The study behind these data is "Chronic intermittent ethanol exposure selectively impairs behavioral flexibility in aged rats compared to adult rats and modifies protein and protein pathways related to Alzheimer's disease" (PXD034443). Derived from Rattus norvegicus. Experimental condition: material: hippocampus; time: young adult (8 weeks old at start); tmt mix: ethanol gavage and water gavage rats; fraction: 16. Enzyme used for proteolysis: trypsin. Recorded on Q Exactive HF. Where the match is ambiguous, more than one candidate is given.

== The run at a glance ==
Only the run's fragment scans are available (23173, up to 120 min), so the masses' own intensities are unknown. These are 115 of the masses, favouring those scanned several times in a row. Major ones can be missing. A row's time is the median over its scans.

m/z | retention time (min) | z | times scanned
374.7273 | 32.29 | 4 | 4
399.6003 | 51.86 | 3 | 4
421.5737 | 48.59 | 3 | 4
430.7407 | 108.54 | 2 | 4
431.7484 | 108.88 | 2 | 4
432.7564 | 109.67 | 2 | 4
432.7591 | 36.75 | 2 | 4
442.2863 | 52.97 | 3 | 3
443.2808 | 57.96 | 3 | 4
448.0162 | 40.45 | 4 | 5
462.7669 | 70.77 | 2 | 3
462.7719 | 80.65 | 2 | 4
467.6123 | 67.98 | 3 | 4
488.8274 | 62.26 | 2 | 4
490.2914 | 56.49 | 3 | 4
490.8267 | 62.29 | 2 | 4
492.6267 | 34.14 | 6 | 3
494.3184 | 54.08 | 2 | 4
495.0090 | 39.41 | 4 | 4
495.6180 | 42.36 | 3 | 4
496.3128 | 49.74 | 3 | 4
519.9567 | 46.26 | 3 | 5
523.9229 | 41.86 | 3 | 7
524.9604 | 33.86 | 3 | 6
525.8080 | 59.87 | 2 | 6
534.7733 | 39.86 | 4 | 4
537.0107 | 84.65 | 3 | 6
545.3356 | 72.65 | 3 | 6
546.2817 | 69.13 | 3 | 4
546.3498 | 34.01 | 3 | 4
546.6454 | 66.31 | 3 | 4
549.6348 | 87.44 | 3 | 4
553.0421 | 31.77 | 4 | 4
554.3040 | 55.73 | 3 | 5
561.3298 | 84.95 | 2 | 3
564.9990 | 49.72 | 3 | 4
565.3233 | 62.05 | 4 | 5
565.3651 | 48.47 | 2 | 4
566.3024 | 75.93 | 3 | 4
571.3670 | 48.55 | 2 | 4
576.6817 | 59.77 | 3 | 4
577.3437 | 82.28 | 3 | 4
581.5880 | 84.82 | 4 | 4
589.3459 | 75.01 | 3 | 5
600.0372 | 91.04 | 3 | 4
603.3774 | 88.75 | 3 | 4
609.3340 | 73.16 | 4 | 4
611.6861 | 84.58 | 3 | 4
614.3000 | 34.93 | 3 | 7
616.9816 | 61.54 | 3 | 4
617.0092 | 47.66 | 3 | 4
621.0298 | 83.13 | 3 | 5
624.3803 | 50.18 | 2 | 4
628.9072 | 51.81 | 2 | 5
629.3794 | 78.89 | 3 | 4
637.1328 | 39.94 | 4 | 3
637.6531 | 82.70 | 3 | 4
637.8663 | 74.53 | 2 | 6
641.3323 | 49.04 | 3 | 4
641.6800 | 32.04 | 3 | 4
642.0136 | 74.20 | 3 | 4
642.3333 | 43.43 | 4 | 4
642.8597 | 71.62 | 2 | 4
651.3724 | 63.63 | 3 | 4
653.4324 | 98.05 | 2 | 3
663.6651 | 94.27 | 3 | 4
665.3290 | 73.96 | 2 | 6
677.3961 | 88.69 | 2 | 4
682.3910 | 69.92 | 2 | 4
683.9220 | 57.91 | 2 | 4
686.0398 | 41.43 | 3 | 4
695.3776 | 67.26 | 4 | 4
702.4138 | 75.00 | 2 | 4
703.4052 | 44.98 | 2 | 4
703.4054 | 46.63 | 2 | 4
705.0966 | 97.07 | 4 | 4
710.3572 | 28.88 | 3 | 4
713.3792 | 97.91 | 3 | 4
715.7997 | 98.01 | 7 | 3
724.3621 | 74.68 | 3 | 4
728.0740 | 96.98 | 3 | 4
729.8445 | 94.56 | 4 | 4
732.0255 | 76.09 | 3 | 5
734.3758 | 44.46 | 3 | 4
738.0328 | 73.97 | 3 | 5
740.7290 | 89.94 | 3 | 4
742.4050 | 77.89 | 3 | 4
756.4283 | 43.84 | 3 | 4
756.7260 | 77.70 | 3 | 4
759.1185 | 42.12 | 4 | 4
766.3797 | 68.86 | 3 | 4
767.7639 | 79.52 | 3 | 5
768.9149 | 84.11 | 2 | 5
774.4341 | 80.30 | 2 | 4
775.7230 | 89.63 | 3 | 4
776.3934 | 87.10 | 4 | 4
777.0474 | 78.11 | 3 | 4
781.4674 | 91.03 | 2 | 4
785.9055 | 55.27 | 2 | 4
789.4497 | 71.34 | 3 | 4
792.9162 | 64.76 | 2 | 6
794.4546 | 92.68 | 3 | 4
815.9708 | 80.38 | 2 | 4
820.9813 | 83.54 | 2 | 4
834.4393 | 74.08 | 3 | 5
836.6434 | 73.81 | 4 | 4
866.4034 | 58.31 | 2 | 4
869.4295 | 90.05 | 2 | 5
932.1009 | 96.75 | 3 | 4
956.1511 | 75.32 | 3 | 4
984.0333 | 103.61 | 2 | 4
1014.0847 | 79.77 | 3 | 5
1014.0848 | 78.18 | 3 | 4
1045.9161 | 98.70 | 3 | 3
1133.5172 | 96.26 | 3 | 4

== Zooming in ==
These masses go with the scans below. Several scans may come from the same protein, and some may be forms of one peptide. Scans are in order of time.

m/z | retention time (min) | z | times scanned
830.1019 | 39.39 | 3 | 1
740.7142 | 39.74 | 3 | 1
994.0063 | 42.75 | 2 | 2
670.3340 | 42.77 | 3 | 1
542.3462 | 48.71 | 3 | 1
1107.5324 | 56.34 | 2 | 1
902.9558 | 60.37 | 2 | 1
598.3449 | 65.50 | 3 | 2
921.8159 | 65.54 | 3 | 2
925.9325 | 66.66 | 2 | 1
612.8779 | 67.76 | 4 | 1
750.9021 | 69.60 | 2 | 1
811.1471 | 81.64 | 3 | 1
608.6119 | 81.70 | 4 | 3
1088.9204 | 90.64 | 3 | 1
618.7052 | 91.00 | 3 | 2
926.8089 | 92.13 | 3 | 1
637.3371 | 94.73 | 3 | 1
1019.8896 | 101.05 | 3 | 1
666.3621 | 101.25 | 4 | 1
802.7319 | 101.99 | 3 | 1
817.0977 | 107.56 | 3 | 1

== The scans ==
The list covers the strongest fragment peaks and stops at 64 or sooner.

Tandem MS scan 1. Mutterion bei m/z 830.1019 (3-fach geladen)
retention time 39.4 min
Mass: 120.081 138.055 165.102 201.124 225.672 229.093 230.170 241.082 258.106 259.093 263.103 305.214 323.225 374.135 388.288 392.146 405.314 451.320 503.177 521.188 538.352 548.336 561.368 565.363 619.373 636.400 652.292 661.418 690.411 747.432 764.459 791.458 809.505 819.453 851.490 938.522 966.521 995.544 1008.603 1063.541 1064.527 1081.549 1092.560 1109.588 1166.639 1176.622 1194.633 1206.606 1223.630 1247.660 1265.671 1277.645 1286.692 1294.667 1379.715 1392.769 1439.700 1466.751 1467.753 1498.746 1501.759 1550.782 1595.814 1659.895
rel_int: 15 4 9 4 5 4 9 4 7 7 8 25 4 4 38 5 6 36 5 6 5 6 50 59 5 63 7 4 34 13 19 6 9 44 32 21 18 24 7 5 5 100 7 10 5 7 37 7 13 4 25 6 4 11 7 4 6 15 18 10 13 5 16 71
Peak identities:
120.081  immonium F
229.093  internal-NN
241.082  internal-EE-H2O
258.106  internal-QE
259.093  internal-EE
263.103  internal-FD
305.214  whole tag
374.135  internal-EFD-H2O
392.146  internal-EFD
405.314  a1+
451.320  y1+
521.188  internal-EEFD
548.336  y2-NH3+
561.368  b2+
565.363  y2+
619.373  y3-NH3+
636.400  y3+
690.411  b3+
747.432  y4-NH3+
764.459  y4+
791.458  a4+
819.453  b4+
851.490  y5+
938.522  y6+
966.521  b5+
995.544  y7+
1063.541  b6-H2O+
1064.527  b6-NH3+
1081.549  b6+
1092.560  y8-NH3+
1109.588  y8+
1166.639  a7+
1176.622  b7-H2O+
1194.633  b7+
1206.606  y9-NH3+
1223.630  y9+
1247.660  b8-H2O+
1265.671  b8+
1277.645  y10-NH3+
1294.667  y10+
1379.715  b9+
1550.782  b11+
Best candidate: K(+304.21)QEEFDIANNGSSQANK(+304.21)
ID confidence: fairly confident
Also possible: (+304.21)-KQEEFDIANNGSSQANK(+304.21), doubtful
The peaks do not settle the modification site.
From: Tripeptidyl-peptidase 2 (Tpp2, Q64560)

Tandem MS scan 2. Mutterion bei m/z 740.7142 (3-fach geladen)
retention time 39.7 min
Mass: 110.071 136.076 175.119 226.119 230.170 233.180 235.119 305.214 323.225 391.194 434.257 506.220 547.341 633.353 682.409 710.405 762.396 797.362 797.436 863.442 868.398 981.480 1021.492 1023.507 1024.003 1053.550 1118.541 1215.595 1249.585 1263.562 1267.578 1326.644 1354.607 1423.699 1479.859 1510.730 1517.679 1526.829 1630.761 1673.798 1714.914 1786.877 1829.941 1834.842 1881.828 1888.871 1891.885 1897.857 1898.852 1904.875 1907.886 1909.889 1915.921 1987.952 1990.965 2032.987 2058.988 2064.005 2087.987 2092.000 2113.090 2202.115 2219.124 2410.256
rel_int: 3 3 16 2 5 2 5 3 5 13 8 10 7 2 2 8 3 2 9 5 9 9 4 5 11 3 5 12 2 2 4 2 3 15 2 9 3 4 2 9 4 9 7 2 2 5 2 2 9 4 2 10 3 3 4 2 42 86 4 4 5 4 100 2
Peak identities:
136.076  immonium Y
175.119  y1+
305.214  whole tag
391.194  y3+
434.257  b1+
506.220  y4+
547.341  b2+
682.409  a3+
710.405  b3+
797.436  b4+
1023.507  b13++
1024.003  b13++ iso1
1053.550  y6+
1326.644  y9+
1423.699  y10+
1510.730  y11+
1673.798  y12+
1714.914  b10+
1786.877  y13+
1829.941  b11+
Best candidate: (+304.21)-ELYSPSGEK(+304.21)DDTDR
ID confidence: confident
From: Synemin (Synm, G3V9G5)

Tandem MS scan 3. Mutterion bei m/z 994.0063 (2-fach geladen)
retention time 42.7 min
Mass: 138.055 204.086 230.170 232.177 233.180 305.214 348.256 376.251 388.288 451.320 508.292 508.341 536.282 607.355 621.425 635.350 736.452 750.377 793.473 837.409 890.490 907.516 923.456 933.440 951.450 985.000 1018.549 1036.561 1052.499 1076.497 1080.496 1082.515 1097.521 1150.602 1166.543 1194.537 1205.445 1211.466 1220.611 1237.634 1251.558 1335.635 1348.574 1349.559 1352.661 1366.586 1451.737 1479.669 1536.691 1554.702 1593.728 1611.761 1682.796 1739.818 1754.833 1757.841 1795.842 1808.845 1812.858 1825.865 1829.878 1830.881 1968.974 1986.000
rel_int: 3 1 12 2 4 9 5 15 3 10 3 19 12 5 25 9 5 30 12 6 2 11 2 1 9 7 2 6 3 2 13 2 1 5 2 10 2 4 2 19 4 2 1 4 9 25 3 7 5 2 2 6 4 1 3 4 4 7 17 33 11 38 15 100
Peak identities:
305.214  whole tag
348.256  a1+
376.251  b1+
451.320  y1+
508.292  a2+
508.341  y2+
536.282  b2+
607.355  a3+
621.425  y3+
635.350  b3+
736.452  y4+
750.377  b4+
793.473  y5+
837.409  b5+
890.490  y6-NH3+
907.516  y6+
923.456  a6+
933.440  b6-H2O+
951.450  b6+
985.000  p-H2O++
1018.549  y7-H2O+
1036.561  y7+
1052.499  a7+
1080.496  b7+
1150.602  y8+
1166.543  a8+
1194.537  b8+
1220.611  y9-NH3+
1237.634  y9+
1251.558  b9+
1335.635  y10-NH3+
1348.574  b10-H2O+
1349.559  b10-NH3+
1352.661  y10+
1366.586  b10+
1451.737  y11+
1479.669  b11+
1536.691  b12+
1611.761  y12+
Best candidate: (+304.21)-AC(+57.02)VDSNENGDLGK(+304.21)
ID confidence: confident
From: Tripeptidyl-peptidase 2 (Tpp2, Q64560)

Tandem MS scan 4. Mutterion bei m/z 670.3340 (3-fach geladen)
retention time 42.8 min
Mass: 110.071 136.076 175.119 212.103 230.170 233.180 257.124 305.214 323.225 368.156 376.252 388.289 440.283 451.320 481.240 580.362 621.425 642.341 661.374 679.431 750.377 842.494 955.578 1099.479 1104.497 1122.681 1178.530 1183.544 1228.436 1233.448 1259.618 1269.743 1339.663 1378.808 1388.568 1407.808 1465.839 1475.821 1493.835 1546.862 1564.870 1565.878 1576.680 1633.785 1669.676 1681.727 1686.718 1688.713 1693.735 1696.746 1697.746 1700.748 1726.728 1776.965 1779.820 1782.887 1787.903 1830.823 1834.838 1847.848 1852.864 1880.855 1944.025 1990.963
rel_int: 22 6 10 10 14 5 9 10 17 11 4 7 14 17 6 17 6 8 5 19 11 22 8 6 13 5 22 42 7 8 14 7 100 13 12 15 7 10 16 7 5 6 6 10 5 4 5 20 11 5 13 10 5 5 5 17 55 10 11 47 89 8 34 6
Peak identities:
305.214  whole tag
376.252  b1+
451.320  y1+
621.425  y3+
750.377  b4+
1259.618  y9+
1388.568  b10+
Best candidate: (+304.21)-AC(+57.02)VDSNENGDLGK(+304.21) with a sodium ion in place of a proton (+21.982 Da); the site is not settled
ID confidence: doubtful
From: Tripeptidyl-peptidase 2 (Tpp2, Q64560), if the peptide is right

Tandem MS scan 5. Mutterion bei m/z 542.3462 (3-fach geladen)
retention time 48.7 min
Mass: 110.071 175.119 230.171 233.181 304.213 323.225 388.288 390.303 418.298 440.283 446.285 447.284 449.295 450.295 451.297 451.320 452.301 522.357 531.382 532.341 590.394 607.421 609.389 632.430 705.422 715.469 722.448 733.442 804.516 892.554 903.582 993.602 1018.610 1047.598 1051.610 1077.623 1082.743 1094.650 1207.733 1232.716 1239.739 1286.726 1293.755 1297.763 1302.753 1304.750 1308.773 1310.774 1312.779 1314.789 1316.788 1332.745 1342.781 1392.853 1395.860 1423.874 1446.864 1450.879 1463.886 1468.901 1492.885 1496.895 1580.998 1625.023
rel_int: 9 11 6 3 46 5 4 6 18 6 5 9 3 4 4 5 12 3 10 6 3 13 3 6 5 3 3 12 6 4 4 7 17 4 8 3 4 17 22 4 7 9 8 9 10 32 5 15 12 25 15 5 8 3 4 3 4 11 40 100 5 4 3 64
Peak identities:
175.119  y1+
304.213  y2++
390.303  a1+
418.298  b1+
531.382  b2+
590.394  y2-NH3+
607.421  y2+
632.430  b3+
705.422  y3-NH3+
715.469  b4-H2O+
722.448  y3+
804.516  b5+
892.554  y5+
903.582  b6+
993.602  y6+
1018.610  b7+
1077.623  y7-NH3+
1094.650  y7+
1207.733  y8+
1625.023  p+
Best candidate: (+304.21)-IITTAVDK(+304.21)R
ID confidence: confident
From: Uridine-cytidine kinase (Uckl1, A0A8I6GA89)

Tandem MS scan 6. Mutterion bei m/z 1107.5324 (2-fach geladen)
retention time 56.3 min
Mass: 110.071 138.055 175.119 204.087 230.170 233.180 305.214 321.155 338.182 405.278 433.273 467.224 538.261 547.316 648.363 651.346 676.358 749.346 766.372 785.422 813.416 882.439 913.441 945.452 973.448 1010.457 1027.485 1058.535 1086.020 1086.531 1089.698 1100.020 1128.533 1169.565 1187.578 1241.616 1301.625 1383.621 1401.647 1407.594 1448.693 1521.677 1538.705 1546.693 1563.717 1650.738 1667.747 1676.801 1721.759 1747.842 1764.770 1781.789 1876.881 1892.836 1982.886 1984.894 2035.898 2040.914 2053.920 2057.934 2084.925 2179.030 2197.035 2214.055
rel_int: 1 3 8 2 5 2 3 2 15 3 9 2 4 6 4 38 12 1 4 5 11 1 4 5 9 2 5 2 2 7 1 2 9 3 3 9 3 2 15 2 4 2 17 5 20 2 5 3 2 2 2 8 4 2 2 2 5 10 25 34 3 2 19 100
Peak identities:
110.071  immonium H
175.119  y1+
305.214  whole tag
321.155  y2-NH3+
338.182  y2+
405.278  a1+
433.273  b1+
467.224  y3+
538.261  y4+
547.316  b2+
648.363  a3+
651.346  y5+
676.358  b3+
749.346  y6-NH3+
766.372  y6+
785.422  a4+
813.416  b4+
913.441  y7+
945.452  a5+
973.448  b5+
1010.457  y8-NH3+
1027.485  y8+
1058.535  a6+
1086.531  b6+
1128.533  y9+
1169.565  b7-H2O+
1187.578  b7+
1241.616  y10+
1301.625  b8+
1401.647  y11+
1448.693  b9+
1521.677  y12-NH3+
1538.705  y12+
1546.693  b10-NH3+
1563.717  b10+
1667.747  y13+
1676.801  b11+
1747.842  b12+
1764.770  y14-NH3+
1781.789  y14+
1876.881  b13+
2214.055  p+
Best candidate: (+304.21)-QNEHC(+57.02)LTNFDLAEYR
ID confidence: confident
From: Unconventional myosin-Va (Myo5a, Q9QYF3)

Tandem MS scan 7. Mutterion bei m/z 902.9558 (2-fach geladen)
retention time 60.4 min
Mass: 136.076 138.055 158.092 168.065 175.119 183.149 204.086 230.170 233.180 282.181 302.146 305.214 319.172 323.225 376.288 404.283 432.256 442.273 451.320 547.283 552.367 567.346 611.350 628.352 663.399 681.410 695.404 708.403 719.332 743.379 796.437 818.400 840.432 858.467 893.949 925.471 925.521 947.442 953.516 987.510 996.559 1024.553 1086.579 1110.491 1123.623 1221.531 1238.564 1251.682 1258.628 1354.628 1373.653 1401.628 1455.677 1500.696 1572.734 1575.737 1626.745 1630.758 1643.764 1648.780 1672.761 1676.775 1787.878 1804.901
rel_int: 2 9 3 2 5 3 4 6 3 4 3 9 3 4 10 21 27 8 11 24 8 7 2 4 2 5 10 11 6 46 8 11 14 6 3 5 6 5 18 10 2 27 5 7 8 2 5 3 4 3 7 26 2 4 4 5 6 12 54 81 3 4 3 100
Peak identities:
136.076  immonium Y
158.092  y1-NH3+
175.119  y1+
302.146  y3-NH3+
305.214  whole tag
319.172  y3+
376.288  a1+
404.283  b1+
432.256  y4+
547.283  y5+
567.346  b2+
695.404  b3+
719.332  y7+
818.400  y8+
858.467  b4+
893.949  p-H2O++
947.442  y9+
987.510  b5+
1086.579  b6+
1221.531  y11-NH3+
1238.564  y11+
1258.628  b8+
1373.653  b9+
1401.628  y12+
1804.901  p+
Best candidate: (+304.21)-VYQYEVGDDLSGR
ID confidence: confident
From: Spectrin alpha chain, non-erythrocytic 1 (Sptan1, A0A0G2JTH0)

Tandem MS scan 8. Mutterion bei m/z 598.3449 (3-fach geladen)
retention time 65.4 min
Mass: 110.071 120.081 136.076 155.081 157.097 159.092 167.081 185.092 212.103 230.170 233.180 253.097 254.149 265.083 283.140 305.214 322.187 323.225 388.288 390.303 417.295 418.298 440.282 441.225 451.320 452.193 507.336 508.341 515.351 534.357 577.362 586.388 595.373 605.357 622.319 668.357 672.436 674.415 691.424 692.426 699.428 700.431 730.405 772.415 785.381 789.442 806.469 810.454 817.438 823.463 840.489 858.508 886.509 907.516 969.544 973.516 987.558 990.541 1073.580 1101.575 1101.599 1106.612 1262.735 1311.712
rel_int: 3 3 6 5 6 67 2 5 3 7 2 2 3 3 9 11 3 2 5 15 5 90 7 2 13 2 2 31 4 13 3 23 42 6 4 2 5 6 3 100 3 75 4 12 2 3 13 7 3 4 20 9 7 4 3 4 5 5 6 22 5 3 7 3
Peak identities:
157.097  internal-PS-CO
159.092  immonium W
167.081  internal-PS-H2O
185.092  internal-PS
212.103  internal-NP
283.140  internal-PAN
305.214  whole tag
390.303  a1+
418.298  b1+
451.320  y1+
508.341  y2+
515.351  b2+
577.362  y3-H2O+
586.388  b3+
595.373  y3+
672.436  a4+
674.415  y4-H2O+
692.426  y4+
700.431  b4+
789.442  y5-NH3+
806.469  y5+
886.509  b5+
907.516  y6+
969.544  b6-H2O+
987.558  b6+
1101.599  b7+
Best candidate: (+304.21)-IPANWTNPSGK(+304.21)
ID confidence: confident
From: Tripeptidyl-peptidase 2 (Tpp2, Q64560)

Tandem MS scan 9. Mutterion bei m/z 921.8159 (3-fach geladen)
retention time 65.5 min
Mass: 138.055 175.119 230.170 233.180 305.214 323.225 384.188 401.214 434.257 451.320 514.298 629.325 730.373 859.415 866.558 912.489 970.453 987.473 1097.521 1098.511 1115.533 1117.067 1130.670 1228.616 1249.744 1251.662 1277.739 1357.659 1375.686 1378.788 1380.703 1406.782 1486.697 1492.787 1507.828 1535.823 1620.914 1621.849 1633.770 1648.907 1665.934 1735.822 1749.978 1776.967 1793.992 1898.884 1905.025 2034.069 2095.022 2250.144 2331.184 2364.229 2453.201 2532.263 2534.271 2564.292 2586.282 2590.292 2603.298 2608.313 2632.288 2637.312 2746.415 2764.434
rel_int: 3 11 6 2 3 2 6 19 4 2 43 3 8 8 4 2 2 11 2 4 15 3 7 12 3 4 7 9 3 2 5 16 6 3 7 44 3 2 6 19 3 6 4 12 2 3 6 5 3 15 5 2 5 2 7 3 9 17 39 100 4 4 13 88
Peak identities:
175.119  y1+
305.214  whole tag
384.188  y3-NH3+
401.214  y3+
434.257  b1+
514.298  y4+
629.325  y5+
730.373  y6+
859.415  y7+
866.558  b2+
970.453  y8-NH3+
987.473  y8+
1097.521  y9-H2O+
1098.511  y9-NH3+
1115.533  y9+
1117.067  b13-NH3++
1130.670  b4+
1228.616  y10+
1249.744  a5+
1277.739  b5+
1357.659  y11+
1378.788  a6+
1406.782  b6+
1486.697  y12+
1507.828  a7+
1535.823  b7+
1620.914  a8+
1633.770  y13+
1648.907  b8+
1776.967  b9+
1905.025  b10+
2034.069  b11+
2250.144  b13+
Best candidate: (+304.21)-EK(+304.21)YTFEEIQQETDIPER
ID confidence: confident
From: Cullin-3 (Cul3, B5DF89)

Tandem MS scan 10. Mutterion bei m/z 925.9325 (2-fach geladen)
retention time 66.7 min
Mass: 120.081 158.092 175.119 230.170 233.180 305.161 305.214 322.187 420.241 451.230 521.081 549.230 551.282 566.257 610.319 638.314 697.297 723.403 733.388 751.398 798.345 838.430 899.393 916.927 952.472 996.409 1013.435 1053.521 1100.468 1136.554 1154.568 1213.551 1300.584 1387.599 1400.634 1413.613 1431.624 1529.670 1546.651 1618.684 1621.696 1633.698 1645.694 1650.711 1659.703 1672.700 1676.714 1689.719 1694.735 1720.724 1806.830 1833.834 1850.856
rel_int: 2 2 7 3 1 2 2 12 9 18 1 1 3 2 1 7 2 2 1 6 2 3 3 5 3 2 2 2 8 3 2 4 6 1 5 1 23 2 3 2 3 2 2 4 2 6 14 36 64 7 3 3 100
Peak identities:
120.081  immonium F
158.092  y1-NH3+
175.119  y1+
305.161  y2-NH3+
305.214  whole tag
322.187  y2+
420.241  b1+
451.230  y3+
549.230  y4-NH3+
551.282  b2+
566.257  y4+
610.319  a3+
638.314  b3+
697.297  y5+
723.403  a4+
733.388  b4-H2O+
751.398  b4+
798.345  y6+
838.430  b5+
899.393  y7+
916.927  p-H2O++
952.472  b6+
996.409  y8-NH3+
1013.435  y8+
1053.521  b7+
1100.468  y9+
1136.554  b8-H2O+
1154.568  b8+
1213.551  y10+
1300.584  y11+
1400.634  b10+
1413.613  y12-H2O+
1431.624  y12+
1529.670  b11+
1850.856  p+
Best candidate: (+304.21)-DMSISNTTMDEFR
ID confidence: confident
From: Cullin-3 (Cul3, B5DF89)

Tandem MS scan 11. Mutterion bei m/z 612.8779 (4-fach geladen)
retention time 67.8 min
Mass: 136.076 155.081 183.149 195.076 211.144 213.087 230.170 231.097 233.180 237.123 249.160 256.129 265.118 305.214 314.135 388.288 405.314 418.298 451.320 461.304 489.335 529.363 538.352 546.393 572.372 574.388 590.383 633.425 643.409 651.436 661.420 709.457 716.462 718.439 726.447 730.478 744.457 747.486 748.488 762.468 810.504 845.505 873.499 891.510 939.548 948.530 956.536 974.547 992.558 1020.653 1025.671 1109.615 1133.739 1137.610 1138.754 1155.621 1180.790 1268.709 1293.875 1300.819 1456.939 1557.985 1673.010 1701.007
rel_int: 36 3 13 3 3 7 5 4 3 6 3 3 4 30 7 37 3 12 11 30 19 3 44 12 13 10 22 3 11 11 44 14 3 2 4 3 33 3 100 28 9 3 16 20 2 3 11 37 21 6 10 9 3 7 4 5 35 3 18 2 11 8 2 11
Peak identities:
136.076  immonium Y
183.149  internal-PI-CO
211.144  internal-PI
213.087  internal-TE-H2O
231.097  internal-TE
237.123  internal-TY-CO
265.118  internal-TY
305.214  whole tag
418.298  b1+
451.320  y1+
489.335  b2+
538.352  y2+
546.393  internal-IK(+304.21)
572.372  b3-H2O+
590.383  b3+
633.425  y3-H2O+
643.409  b4-H2O+
651.436  y3+
661.420  b4+
709.457  internal-YIK(+304.21)
730.478  y4-H2O+
744.457  b5-H2O+
748.488  y4+
762.468  b5+
810.504  internal-TYIK(+304.21)
873.499  b6-H2O+
891.510  b6+
974.547  b7-H2O+
992.558  b7+
1137.610  b8-H2O+
1155.621  b8+
1180.790  y5+
1268.709  b9+
1293.875  y6+
1456.939  y7+
1557.985  y8+
1673.010  a10+
1701.007  b10+
Best candidate: (+304.21)-LATATETYIK(+304.21)PISK(+304.21)
ID confidence: confident
From: Unconventional myosin-Va (Myo5a, Q9QYF3)

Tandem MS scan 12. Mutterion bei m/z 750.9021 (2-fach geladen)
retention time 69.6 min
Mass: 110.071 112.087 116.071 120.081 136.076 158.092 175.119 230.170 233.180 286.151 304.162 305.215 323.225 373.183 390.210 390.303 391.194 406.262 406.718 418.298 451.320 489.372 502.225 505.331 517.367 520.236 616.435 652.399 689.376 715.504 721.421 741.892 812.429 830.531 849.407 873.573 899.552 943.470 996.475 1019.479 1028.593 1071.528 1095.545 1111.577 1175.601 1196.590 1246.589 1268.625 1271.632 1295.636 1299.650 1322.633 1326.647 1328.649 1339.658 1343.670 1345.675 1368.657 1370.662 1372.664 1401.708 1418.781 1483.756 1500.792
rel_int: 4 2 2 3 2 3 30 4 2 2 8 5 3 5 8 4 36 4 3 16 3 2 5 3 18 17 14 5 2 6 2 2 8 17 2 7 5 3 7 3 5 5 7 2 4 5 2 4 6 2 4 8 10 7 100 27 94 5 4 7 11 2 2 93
Peak identities:
112.087  immonium R-NH3
120.081  immonium F
158.092  y1-NH3+
175.119  y1+
305.215  whole tag
406.262  b1+
505.331  b2+
652.399  b3+
689.376  y6+
741.892  p-H2O++
812.429  b4+
849.407  y7+
943.470  b5+
996.475  y8+
1071.528  b6+
1095.545  y9+
1500.792  p+
Best candidate: (+304.21)-TVFC(+57.02)MQLAAR
ID confidence: fairly confident
From: RNA-binding protein 39 (Rbm39, Q5BJP4)

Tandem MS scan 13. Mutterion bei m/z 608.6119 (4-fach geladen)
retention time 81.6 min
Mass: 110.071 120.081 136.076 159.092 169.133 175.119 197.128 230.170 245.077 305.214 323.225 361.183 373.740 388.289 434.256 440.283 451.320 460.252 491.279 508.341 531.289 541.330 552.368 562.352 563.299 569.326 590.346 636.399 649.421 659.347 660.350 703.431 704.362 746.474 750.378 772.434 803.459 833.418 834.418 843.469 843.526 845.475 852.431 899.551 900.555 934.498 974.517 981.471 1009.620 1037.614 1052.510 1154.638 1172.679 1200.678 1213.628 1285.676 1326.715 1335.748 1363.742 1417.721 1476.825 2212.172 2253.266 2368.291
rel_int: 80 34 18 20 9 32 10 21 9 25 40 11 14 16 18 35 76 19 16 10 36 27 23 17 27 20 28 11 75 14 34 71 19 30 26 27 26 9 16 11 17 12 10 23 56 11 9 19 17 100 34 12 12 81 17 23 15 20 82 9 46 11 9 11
Peak identities:
110.071  immonium H
136.076  immonium Y
305.214  whole tag
373.740  y4++
451.320  y1+
491.279  b2+
552.368  y2+
562.352  a3+
590.346  b3+
649.421  y3+
703.431  b4+
746.474  y4+
843.526  y5+
899.551  b6+
Best candidate: (+304.21)-ADVIPVHYYLIPPPTK(+304.21)
ID confidence: confident
From: Tripeptidyl-peptidase 2 (Tpp2, Q64560)
Apparently also in the isolation window: (+304.21)-EEWTEAIQAVADR (3+, m/z 607.98): y1+ 175.119, y3+ 361.183, y4+ 460.252, y5+ 531.289, b2+ 563.299, y6+ 659.347, y7+ 772.434, y8+ 843.469

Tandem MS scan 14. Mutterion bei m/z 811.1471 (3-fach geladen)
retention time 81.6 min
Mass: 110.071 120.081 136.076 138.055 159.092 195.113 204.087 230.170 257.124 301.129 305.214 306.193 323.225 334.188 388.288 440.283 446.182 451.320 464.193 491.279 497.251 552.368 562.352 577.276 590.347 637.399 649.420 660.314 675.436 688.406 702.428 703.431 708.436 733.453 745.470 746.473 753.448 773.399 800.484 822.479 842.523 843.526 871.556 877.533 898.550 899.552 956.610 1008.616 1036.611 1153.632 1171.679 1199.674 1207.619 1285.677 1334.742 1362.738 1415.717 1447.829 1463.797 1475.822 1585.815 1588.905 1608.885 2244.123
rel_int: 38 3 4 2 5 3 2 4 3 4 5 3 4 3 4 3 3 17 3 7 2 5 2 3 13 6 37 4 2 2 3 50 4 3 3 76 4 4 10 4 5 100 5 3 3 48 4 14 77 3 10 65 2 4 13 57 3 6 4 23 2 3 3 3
Same neutral mass as scan 13, at another charge and at about the same time. Recurring here: scan 13's b3+, b4+, b6+, y1+, y2+, y3+, y4+ and y5+.
Peak identities:
110.071  immonium H
136.076  immonium Y
195.113  internal-PP
301.129  internal-HY
305.214  whole tag
334.188  internal-PVH
451.320  y1+
464.193  internal-HYY
491.279  b2+
497.251  internal-PVHY
552.368  y2+
562.352  a3+
577.276  internal-HYYL
590.347  b3+
649.420  y3+
660.314  internal-PVHYY
675.436  a4+
703.431  b4+
746.473  y4+
773.399  internal-PVHYYL
800.484  b5+
843.526  y5+
871.556  a6+
899.552  b6+
956.610  y6+
1008.616  a7+
1036.611  b7+
1171.679  a8+
1199.674  b8+
1334.742  a9+
1362.738  b9+
1447.829  a10+
1475.822  b10+
1588.905  b11+
Best candidate: (+304.21)-ADVIPVHYYLIPPPTK(+304.21)
ID confidence: confident
From: Tripeptidyl-peptidase 2 (Tpp2, Q64560)

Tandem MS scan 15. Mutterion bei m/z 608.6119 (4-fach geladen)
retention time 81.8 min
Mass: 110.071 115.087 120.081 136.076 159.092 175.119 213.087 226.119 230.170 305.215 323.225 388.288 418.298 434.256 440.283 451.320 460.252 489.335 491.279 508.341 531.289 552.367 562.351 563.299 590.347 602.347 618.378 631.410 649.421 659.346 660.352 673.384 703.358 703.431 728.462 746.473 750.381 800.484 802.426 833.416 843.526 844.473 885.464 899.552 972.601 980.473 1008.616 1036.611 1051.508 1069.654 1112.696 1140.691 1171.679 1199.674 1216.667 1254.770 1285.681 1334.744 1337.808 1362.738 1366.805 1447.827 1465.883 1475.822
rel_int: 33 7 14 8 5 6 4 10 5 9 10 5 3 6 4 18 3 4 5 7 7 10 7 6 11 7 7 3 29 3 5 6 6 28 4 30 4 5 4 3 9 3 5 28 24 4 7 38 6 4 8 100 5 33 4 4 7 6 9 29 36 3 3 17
The same precursor as scan 13 and at about the same time. Shared peaks include that scan's b3+, b4+, b6+, y1+, y2+, y3+, y4+ and y5+.
Peak identities:
110.071  immonium H
136.076  immonium Y
305.215  whole tag
451.320  y1+
491.279  b2+
552.367  y2+
562.351  a3+
590.347  b3+
631.410  y3-H2O+
649.421  y3+
703.431  b4+
728.462  y4-H2O+
746.473  y4+
800.484  b5+
843.526  y5+
899.552  b6+
1008.616  a7+
1036.611  b7+
1171.679  a8+
1199.674  b8+
1334.744  a9+
1362.738  b9+
1447.827  a10+
1475.822  b10+
Best candidate: (+304.21)-ADVIPVHYYLIPPPTK(+304.21)
ID confidence: confident
From: Tripeptidyl-peptidase 2 (Tpp2, Q64560)

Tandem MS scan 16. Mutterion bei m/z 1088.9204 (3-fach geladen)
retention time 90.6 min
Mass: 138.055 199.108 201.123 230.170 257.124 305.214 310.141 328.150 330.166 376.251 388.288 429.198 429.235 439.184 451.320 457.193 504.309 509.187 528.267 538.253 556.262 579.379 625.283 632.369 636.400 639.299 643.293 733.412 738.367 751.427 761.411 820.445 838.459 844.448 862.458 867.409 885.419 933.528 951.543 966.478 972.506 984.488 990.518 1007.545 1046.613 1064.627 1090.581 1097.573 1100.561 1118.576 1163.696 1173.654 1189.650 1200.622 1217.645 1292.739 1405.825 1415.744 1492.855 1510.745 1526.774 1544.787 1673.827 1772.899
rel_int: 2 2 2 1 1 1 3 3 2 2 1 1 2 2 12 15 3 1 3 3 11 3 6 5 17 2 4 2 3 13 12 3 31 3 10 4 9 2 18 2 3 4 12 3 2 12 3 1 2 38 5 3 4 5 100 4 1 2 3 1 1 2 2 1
Peak identities:
199.108  internal-PT
201.123  internal-SL
257.124  internal-QQ
305.214  whole tag
310.141  internal-PTE-H2O
328.150  internal-PTE
330.166  internal-SLE
376.251  b1+
429.235  internal-EVSL
451.320  y1+
457.193  internal-PTEE
504.309  b2+
556.262  internal-PTEEV
579.379  y2+
632.369  b3+
636.400  y3+
643.293  internal-PTEEVS
733.412  y4-H2O+
751.427  y4+
761.411  b4+
820.445  y5-H2O+
838.459  y5+
844.448  b5-H2O+
862.458  b5+
933.528  y6-H2O+
951.543  y6+
972.506  b6-H2O+
990.518  b6+
1046.613  y7-H2O+
1064.627  y7+
1090.581  a7+
1100.561  b7-H2O+
1118.576  b7+
1163.696  y8+
1189.650  a8+
1200.622  b8-NH3+
1217.645  b8+
1292.739  y9+
1405.825  y10+
1415.744  b10+
1492.855  y11+
1526.774  b11-H2O+
1544.787  b11+
1673.827  b12+
1772.899  b13+
Best candidate: (+304.21)-AQQETQQVPTEEVSLEVLLSDGQK(+304.21)
ID confidence: confident
From: Sorting nexin-17 (Snx17, Q6AYS6)

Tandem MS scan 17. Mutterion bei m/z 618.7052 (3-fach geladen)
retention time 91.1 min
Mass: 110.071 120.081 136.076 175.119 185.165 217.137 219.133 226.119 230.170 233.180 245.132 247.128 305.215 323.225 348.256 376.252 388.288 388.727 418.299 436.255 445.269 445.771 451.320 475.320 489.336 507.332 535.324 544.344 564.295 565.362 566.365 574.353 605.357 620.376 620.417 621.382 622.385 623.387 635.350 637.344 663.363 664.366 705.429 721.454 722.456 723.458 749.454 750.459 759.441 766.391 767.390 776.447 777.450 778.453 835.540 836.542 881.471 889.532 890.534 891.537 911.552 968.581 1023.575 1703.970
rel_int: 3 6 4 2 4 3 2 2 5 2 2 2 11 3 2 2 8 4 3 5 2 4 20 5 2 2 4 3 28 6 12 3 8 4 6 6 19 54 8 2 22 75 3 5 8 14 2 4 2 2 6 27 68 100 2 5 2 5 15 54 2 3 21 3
Peak identities:
305.215  whole tag
451.320  y1+
564.295  b3+
565.362  y2+
605.357  y3-NH3+
622.385  y3+
663.363  b4+
721.454  y4+
776.447  b5+
889.532  b6+
Best candidate: (+304.21)-GSDVIIMLVGNK(+304.21)
ID confidence: confident
From: Ras-related protein Rab-6A (Rab6a, Q9WVB1)

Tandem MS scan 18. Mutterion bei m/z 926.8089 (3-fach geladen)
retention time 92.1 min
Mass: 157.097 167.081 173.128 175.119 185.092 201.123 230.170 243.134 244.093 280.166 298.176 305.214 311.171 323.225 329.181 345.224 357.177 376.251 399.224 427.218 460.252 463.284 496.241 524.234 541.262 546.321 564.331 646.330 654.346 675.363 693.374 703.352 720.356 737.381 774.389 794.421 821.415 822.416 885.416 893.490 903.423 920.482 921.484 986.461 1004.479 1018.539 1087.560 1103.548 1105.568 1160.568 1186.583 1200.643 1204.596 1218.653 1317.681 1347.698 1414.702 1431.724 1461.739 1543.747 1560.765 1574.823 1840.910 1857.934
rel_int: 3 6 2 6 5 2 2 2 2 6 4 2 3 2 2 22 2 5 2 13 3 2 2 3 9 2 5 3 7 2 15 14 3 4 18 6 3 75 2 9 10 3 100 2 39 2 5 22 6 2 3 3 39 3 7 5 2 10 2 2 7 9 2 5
Peak identities:
157.097  internal-PS-CO
167.081  internal-PS-H2O
173.128  internal-SL-CO
175.119  y1+
185.092  internal-PS
201.123  internal-SL
243.134  internal-LE
244.093  internal-EN
280.166  internal-PSL-H2O
298.176  internal-PSL
305.214  whole tag
311.171  internal-NLT-H2O
329.181  internal-NLT
345.224  y3+
357.177  internal-LEN
376.251  b1+
427.218  internal-PSLE
460.252  y4+
463.284  b2+
541.262  internal-PSLEN
546.321  b3-H2O+
564.331  b3+
646.330  y5+
654.346  internal-PSLENL
675.363  b4-H2O+
693.374  b4+
703.352  y6+
774.389  y7+
794.421  a5+
822.416  b5+
885.416  y8-H2O+
893.490  a6+
903.423  y8+
921.484  b6+
986.461  y9-H2O+
1004.479  y9+
1018.539  b7+
1087.560  b8-H2O+
1103.548  y10+
1105.568  b8+
1186.583  y11-H2O+
1200.643  b9-H2O+
1204.596  y11+
1218.653  b9+
1317.681  y12+
1347.698  b10+
1414.702  y13-NH3+
1431.724  y13+
1461.739  b11+
1543.747  y14-NH3+
1560.765  y14+
1574.823  b12+
1840.910  y17-NH3+
1857.934  y17+
Best candidate: (+304.21)-ASTEEVPSLENLTVTEAGWDGLR
ID confidence: confident
From: Tenascin (Tnc, A0A8I6ARC1)

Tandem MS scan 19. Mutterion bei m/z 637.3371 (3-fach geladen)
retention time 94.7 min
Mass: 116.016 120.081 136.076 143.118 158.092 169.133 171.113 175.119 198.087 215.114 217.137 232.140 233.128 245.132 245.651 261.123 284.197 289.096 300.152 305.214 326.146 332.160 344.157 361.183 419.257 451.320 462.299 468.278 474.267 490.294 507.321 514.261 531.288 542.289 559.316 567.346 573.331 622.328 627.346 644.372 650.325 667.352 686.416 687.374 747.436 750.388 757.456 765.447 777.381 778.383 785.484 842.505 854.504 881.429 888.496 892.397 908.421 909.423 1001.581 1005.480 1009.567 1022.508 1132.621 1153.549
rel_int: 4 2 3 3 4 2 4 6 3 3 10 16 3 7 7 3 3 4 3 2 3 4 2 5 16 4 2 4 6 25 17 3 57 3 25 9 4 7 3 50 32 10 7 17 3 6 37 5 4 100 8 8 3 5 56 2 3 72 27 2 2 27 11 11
Peak identities:
143.118  internal-LG-CO
158.092  y1-NH3+
171.113  internal-LG
175.119  y1+
215.114  y2-NH3+
217.137  internal-ML-CO
232.140  y2+
245.132  internal-ML
284.197  internal-ILG
289.096  internal-C(+57.02)Q
305.214  whole tag
344.157  y3-NH3+
361.183  y3+
419.257  b1+
462.299  a2+
474.267  y4+
490.294  b2+
514.261  y5-NH3+
531.288  y5+
622.328  a3+
627.346  y6-NH3+
644.372  y6+
650.325  b3+
750.388  a4+
757.456  y7+
778.383  b4+
881.429  a5+
888.496  y8+
892.397  b5-NH3+
909.423  b5+
1001.581  y9+
1005.480  b6-NH3+
1022.508  b6+
1132.621  y10+
1153.549  b7+
Best candidate: (+304.21)-NAC(+57.02)QMLMILGLEGR
ID confidence: confident
From: Cullin-3 (Cul3, B5DF89)

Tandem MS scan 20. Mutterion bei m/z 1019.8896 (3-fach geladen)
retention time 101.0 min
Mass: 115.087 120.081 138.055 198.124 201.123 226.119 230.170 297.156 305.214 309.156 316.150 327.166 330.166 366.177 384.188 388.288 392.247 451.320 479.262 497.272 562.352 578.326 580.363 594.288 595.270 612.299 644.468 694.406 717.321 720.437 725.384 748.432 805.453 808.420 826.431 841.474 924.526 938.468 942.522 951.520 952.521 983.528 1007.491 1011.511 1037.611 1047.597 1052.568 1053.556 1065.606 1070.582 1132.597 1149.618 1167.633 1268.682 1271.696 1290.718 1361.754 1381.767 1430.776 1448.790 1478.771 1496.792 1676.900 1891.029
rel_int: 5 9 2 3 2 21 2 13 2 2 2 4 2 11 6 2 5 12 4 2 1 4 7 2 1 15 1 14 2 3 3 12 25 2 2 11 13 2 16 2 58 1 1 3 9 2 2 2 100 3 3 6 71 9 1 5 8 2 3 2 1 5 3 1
Peak identities:
120.081  immonium F
198.124  internal-PQ-CO
201.123  internal-SI
226.119  internal-PQ
297.156  internal-PQA
305.214  whole tag
309.156  internal-TPQ-H2O
316.150  internal-SID
327.166  internal-TPQ
330.166  internal-DLT
384.188  internal-PQAS
392.247  b1+
451.320  y1+
497.272  internal-PQASI
562.352  y2-H2O+
578.326  b2+
580.363  y2+
612.299  internal-PQASID
694.406  y3+
717.321  internal-PQTFNE
720.437  a4+
748.432  b4+
805.453  b5+
841.474  y4+
924.526  a6+
942.522  y5+
952.521  b6+
1037.611  a7+
1047.597  b7-H2O+
1052.568  y6-H2O+
1065.606  b7+
1070.582  y6+
1149.618  y7-H2O+
1167.633  y7+
1268.682  y8+
1290.718  b9+
1361.754  b10+
1381.767  y9+
1430.776  b11-H2O+
1448.790  b11+
1478.771  y10-H2O+
1496.792  y10+
1676.900  b13+
1891.029  b15+
Best candidate: (+304.21)-SWGLGFLPQASIDLTPQTFNEK(+304.21)
ID confidence: confident
From: DnaJ homolog subfamily C member 10 (Dnajc10, Q498R3)

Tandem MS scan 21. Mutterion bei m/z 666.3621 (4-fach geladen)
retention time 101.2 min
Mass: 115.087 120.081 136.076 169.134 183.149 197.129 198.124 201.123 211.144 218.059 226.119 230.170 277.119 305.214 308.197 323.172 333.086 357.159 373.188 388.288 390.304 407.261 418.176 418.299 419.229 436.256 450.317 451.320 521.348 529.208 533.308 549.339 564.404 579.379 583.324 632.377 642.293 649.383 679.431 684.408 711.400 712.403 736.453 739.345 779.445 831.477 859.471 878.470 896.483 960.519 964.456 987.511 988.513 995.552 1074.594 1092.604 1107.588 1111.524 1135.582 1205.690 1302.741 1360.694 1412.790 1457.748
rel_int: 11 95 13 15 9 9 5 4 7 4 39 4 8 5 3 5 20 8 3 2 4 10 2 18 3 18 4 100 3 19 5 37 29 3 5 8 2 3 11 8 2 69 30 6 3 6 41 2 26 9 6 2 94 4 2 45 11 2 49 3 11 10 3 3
Peak identities:
120.081  immonium F
136.076  immonium Y
169.134  internal-PV-CO
183.149  internal-PL-CO
197.129  internal-PV
198.124  internal-PQ-CO
211.144  internal-PL
218.059  internal-C(+57.02)G
226.119  internal-PQ
277.119  internal-FE
305.214  whole tag
308.197  internal-PLP
323.172  internal-PQP
333.086  internal-C(+57.02)GD
357.159  internal-PVC(+57.02)
373.188  internal-FPQ
390.304  a1+
418.299  b1+
436.256  internal-PQPL
451.320  y1+
521.348  a2+
529.208  internal-PVC(+57.02)GD
533.308  internal-PQPLP
549.339  b2+
564.404  y2+
632.377  internal-PQPLPV
642.293  internal-PVC(+57.02)GDI
679.431  y3+
684.408  a3+
712.403  b3+
736.453  y4+
831.477  a4+
859.471  b4+
878.470  y5-H2O+
896.483  y5+
960.519  a5+
988.513  b5+
995.552  y6+
1074.594  y7-H2O+
1092.604  y7+
1107.588  a6+
1135.582  b6+
1205.690  y8+
1302.741  y9+
1360.694  b8+
1412.790  y10-H2O+
1457.748  b9+
Best candidate: (+304.21)-LMYFEFPQPLPVC(+57.02)GDIK(+304.21)
ID confidence: confident
From: Phosphatidylinositol 3,4,5-trisphosphate 3-phosphatase and dual-specificity protein phosphatase PTEN (Pten, O54857)

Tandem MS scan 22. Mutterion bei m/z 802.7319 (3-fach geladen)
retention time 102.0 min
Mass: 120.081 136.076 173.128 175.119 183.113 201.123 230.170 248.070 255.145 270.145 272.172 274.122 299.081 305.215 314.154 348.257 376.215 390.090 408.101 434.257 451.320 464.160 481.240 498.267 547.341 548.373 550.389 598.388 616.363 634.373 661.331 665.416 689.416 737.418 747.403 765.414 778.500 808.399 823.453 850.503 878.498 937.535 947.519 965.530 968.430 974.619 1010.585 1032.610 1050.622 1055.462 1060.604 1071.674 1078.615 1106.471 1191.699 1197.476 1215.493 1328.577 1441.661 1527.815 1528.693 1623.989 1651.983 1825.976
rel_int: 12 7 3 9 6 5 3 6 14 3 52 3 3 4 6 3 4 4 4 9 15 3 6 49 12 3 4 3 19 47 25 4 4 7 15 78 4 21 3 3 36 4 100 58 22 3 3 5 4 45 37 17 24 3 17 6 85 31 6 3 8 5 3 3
Peak identities:
120.081  immonium F
136.076  immonium Y
173.128  internal-LS-CO
175.119  y1+
183.113  internal-LS-H2O
201.123  internal-LS
248.070  internal-C(+57.02)S
255.145  y2-NH3+
272.172  y2+
274.122  internal-IC(+57.02)
305.215  whole tag
390.090  internal-C(+57.02)SC(+57.02)-H2O
408.101  internal-C(+57.02)SC(+57.02)
434.257  b1+
481.240  y4-NH3+
498.267  y4+
547.341  b2+
616.363  b3-H2O+
634.373  b3+
661.331  y5+
737.418  a4+
747.403  b4-H2O+
765.414  b4+
808.399  y6+
850.503  a5+
878.498  b5+
937.535  a6+
947.519  b6-H2O+
965.530  b6+
968.430  y7+
1050.622  a7+
1055.462  y8+
1060.604  b7-H2O+
1078.615  b7+
1191.699  b8+
1197.476  y9-H2O+
1215.493  y9+
1328.577  y10+
1441.661  y11+
1528.693  y12+
Best candidate: (+304.21)-ELSMLSLIC(+57.02)SC(+57.02)FYPEPR
ID confidence: confident
From: Stathmin-2 (Stmn2, P21818)

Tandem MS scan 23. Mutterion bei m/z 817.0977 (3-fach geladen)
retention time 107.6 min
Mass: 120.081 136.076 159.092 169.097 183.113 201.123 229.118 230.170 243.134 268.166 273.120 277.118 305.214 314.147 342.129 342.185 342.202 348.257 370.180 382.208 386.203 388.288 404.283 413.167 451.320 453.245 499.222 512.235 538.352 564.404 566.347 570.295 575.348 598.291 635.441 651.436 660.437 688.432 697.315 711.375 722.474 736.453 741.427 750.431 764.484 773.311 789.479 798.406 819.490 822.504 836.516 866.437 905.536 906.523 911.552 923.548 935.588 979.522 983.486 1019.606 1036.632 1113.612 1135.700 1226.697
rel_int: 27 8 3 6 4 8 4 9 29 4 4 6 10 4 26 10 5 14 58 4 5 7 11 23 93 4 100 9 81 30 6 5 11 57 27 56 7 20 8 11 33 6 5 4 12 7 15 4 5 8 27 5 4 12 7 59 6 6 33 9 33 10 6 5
Peak identities:
120.081  immonium F
268.166  internal-PAV
305.214  whole tag
314.147  internal-NAQ
342.129  b3+
382.208  internal-PAVN
413.167  b4+
451.320  y1+
453.245  internal-PAVNA
512.235  b5+
564.404  y2+
635.441  y3+
697.315  b7+
764.484  y4+
911.552  y5+
1113.612  y7+
1226.697  y8+
Best candidate: (+42.01)-SDPAVNAQLDGIISDFEALK(+304.21)
ID confidence: confident
From: Septin-9 (Septin9, A6HL12)

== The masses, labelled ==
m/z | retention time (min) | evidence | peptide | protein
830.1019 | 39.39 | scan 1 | K(+304.21)QEEFDIANNGSSQANK(+304.21) (site uncertain) | Tpp2
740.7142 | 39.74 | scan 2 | (+304.21)-ELYSPSGEK(+304.21)DDTDR | Synm
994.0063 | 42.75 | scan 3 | (+304.21)-AC(+57.02)VDSNENGDLGK(+304.21) | Tpp2
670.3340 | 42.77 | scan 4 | (+304.21)-AC(+57.02)VDSNENGDLGK(+304.21) plus a sodium ion in place of a proton (+21.982 Da), site not determined (only a guess) | Tpp2, if the peptide is right
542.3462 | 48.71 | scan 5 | (+304.21)-IITTAVDK(+304.21)R | Uckl1
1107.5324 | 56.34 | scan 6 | (+304.21)-QNEHC(+57.02)LTNFDLAEYR | Myo5a
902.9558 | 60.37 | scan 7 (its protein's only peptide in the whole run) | (+304.21)-VYQYEVGDDLSGR | Sptan1 (rests on one peptide)
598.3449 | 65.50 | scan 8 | (+304.21)-IPANWTNPSGK(+304.21) | Tpp2
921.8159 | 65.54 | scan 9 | (+304.21)-EK(+304.21)YTFEEIQQETDIPER | Cul3
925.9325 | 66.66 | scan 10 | (+304.21)-DMSISNTTMDEFR | Cul3
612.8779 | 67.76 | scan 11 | (+304.21)-LATATETYIK(+304.21)PISK(+304.21) | Myo5a
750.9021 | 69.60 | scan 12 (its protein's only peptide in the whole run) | (+304.21)-TVFC(+57.02)MQLAAR | Rbm39 (rests on one peptide)
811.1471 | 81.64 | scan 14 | (+304.21)-ADVIPVHYYLIPPPTK(+304.21) | Tpp2
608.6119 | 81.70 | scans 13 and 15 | (+304.21)-ADVIPVHYYLIPPPTK(+304.21) | Tpp2
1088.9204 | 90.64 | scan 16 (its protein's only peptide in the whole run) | (+304.21)-AQQETQQVPTEEVSLEVLLSDGQK(+304.21) | Snx17 (rests on one peptide)
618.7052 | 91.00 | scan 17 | (+304.21)-GSDVIIMLVGNK(+304.21) | Rab6a
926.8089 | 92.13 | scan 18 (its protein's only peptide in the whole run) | (+304.21)-ASTEEVPSLENLTVTEAGWDGLR | Tnc (rests on one peptide)
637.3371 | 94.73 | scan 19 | (+304.21)-NAC(+57.02)QMLMILGLEGR | Cul3
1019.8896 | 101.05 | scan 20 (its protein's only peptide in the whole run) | (+304.21)-SWGLGFLPQASIDLTPQTFNEK(+304.21) | Dnajc10 (rests on one peptide)
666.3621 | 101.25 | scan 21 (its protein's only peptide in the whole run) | (+304.21)-LMYFEFPQPLPVC(+57.02)GDIK(+304.21) | Pten (rests on one peptide)
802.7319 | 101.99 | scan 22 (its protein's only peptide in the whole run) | (+304.21)-ELSMLSLIC(+57.02)SC(+57.02)FYPEPR | Stmn2 (rests on one peptide)
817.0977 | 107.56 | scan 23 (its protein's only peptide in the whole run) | (+42.01)-SDPAVNAQLDGIISDFEALK(+304.21) | Septin9 (rests on one peptide)

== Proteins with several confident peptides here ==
- Scans 1, 3, 8, 13, 14 and 15: 4 peptides of Tripeptidyl-peptidase 2 (Tpp2, Q64560). These scans cover residues 99-109, 152-168, 208-220 and 984-999 of its 1249 residues. Scan 4 may belong here too.
- Scans 6 and 11: 2 peptides of Unconventional myosin-Va (Myo5a, Q9QYF3). These scans cover residues 380-393 and 1558-1572 of its 1828 residues.
- Scans 9, 10 and 19: 3 peptides of Cullin-3 (Cul3, B5DF89). These scans cover residues 185-198, 476-488 and 609-625 of its 768 residues.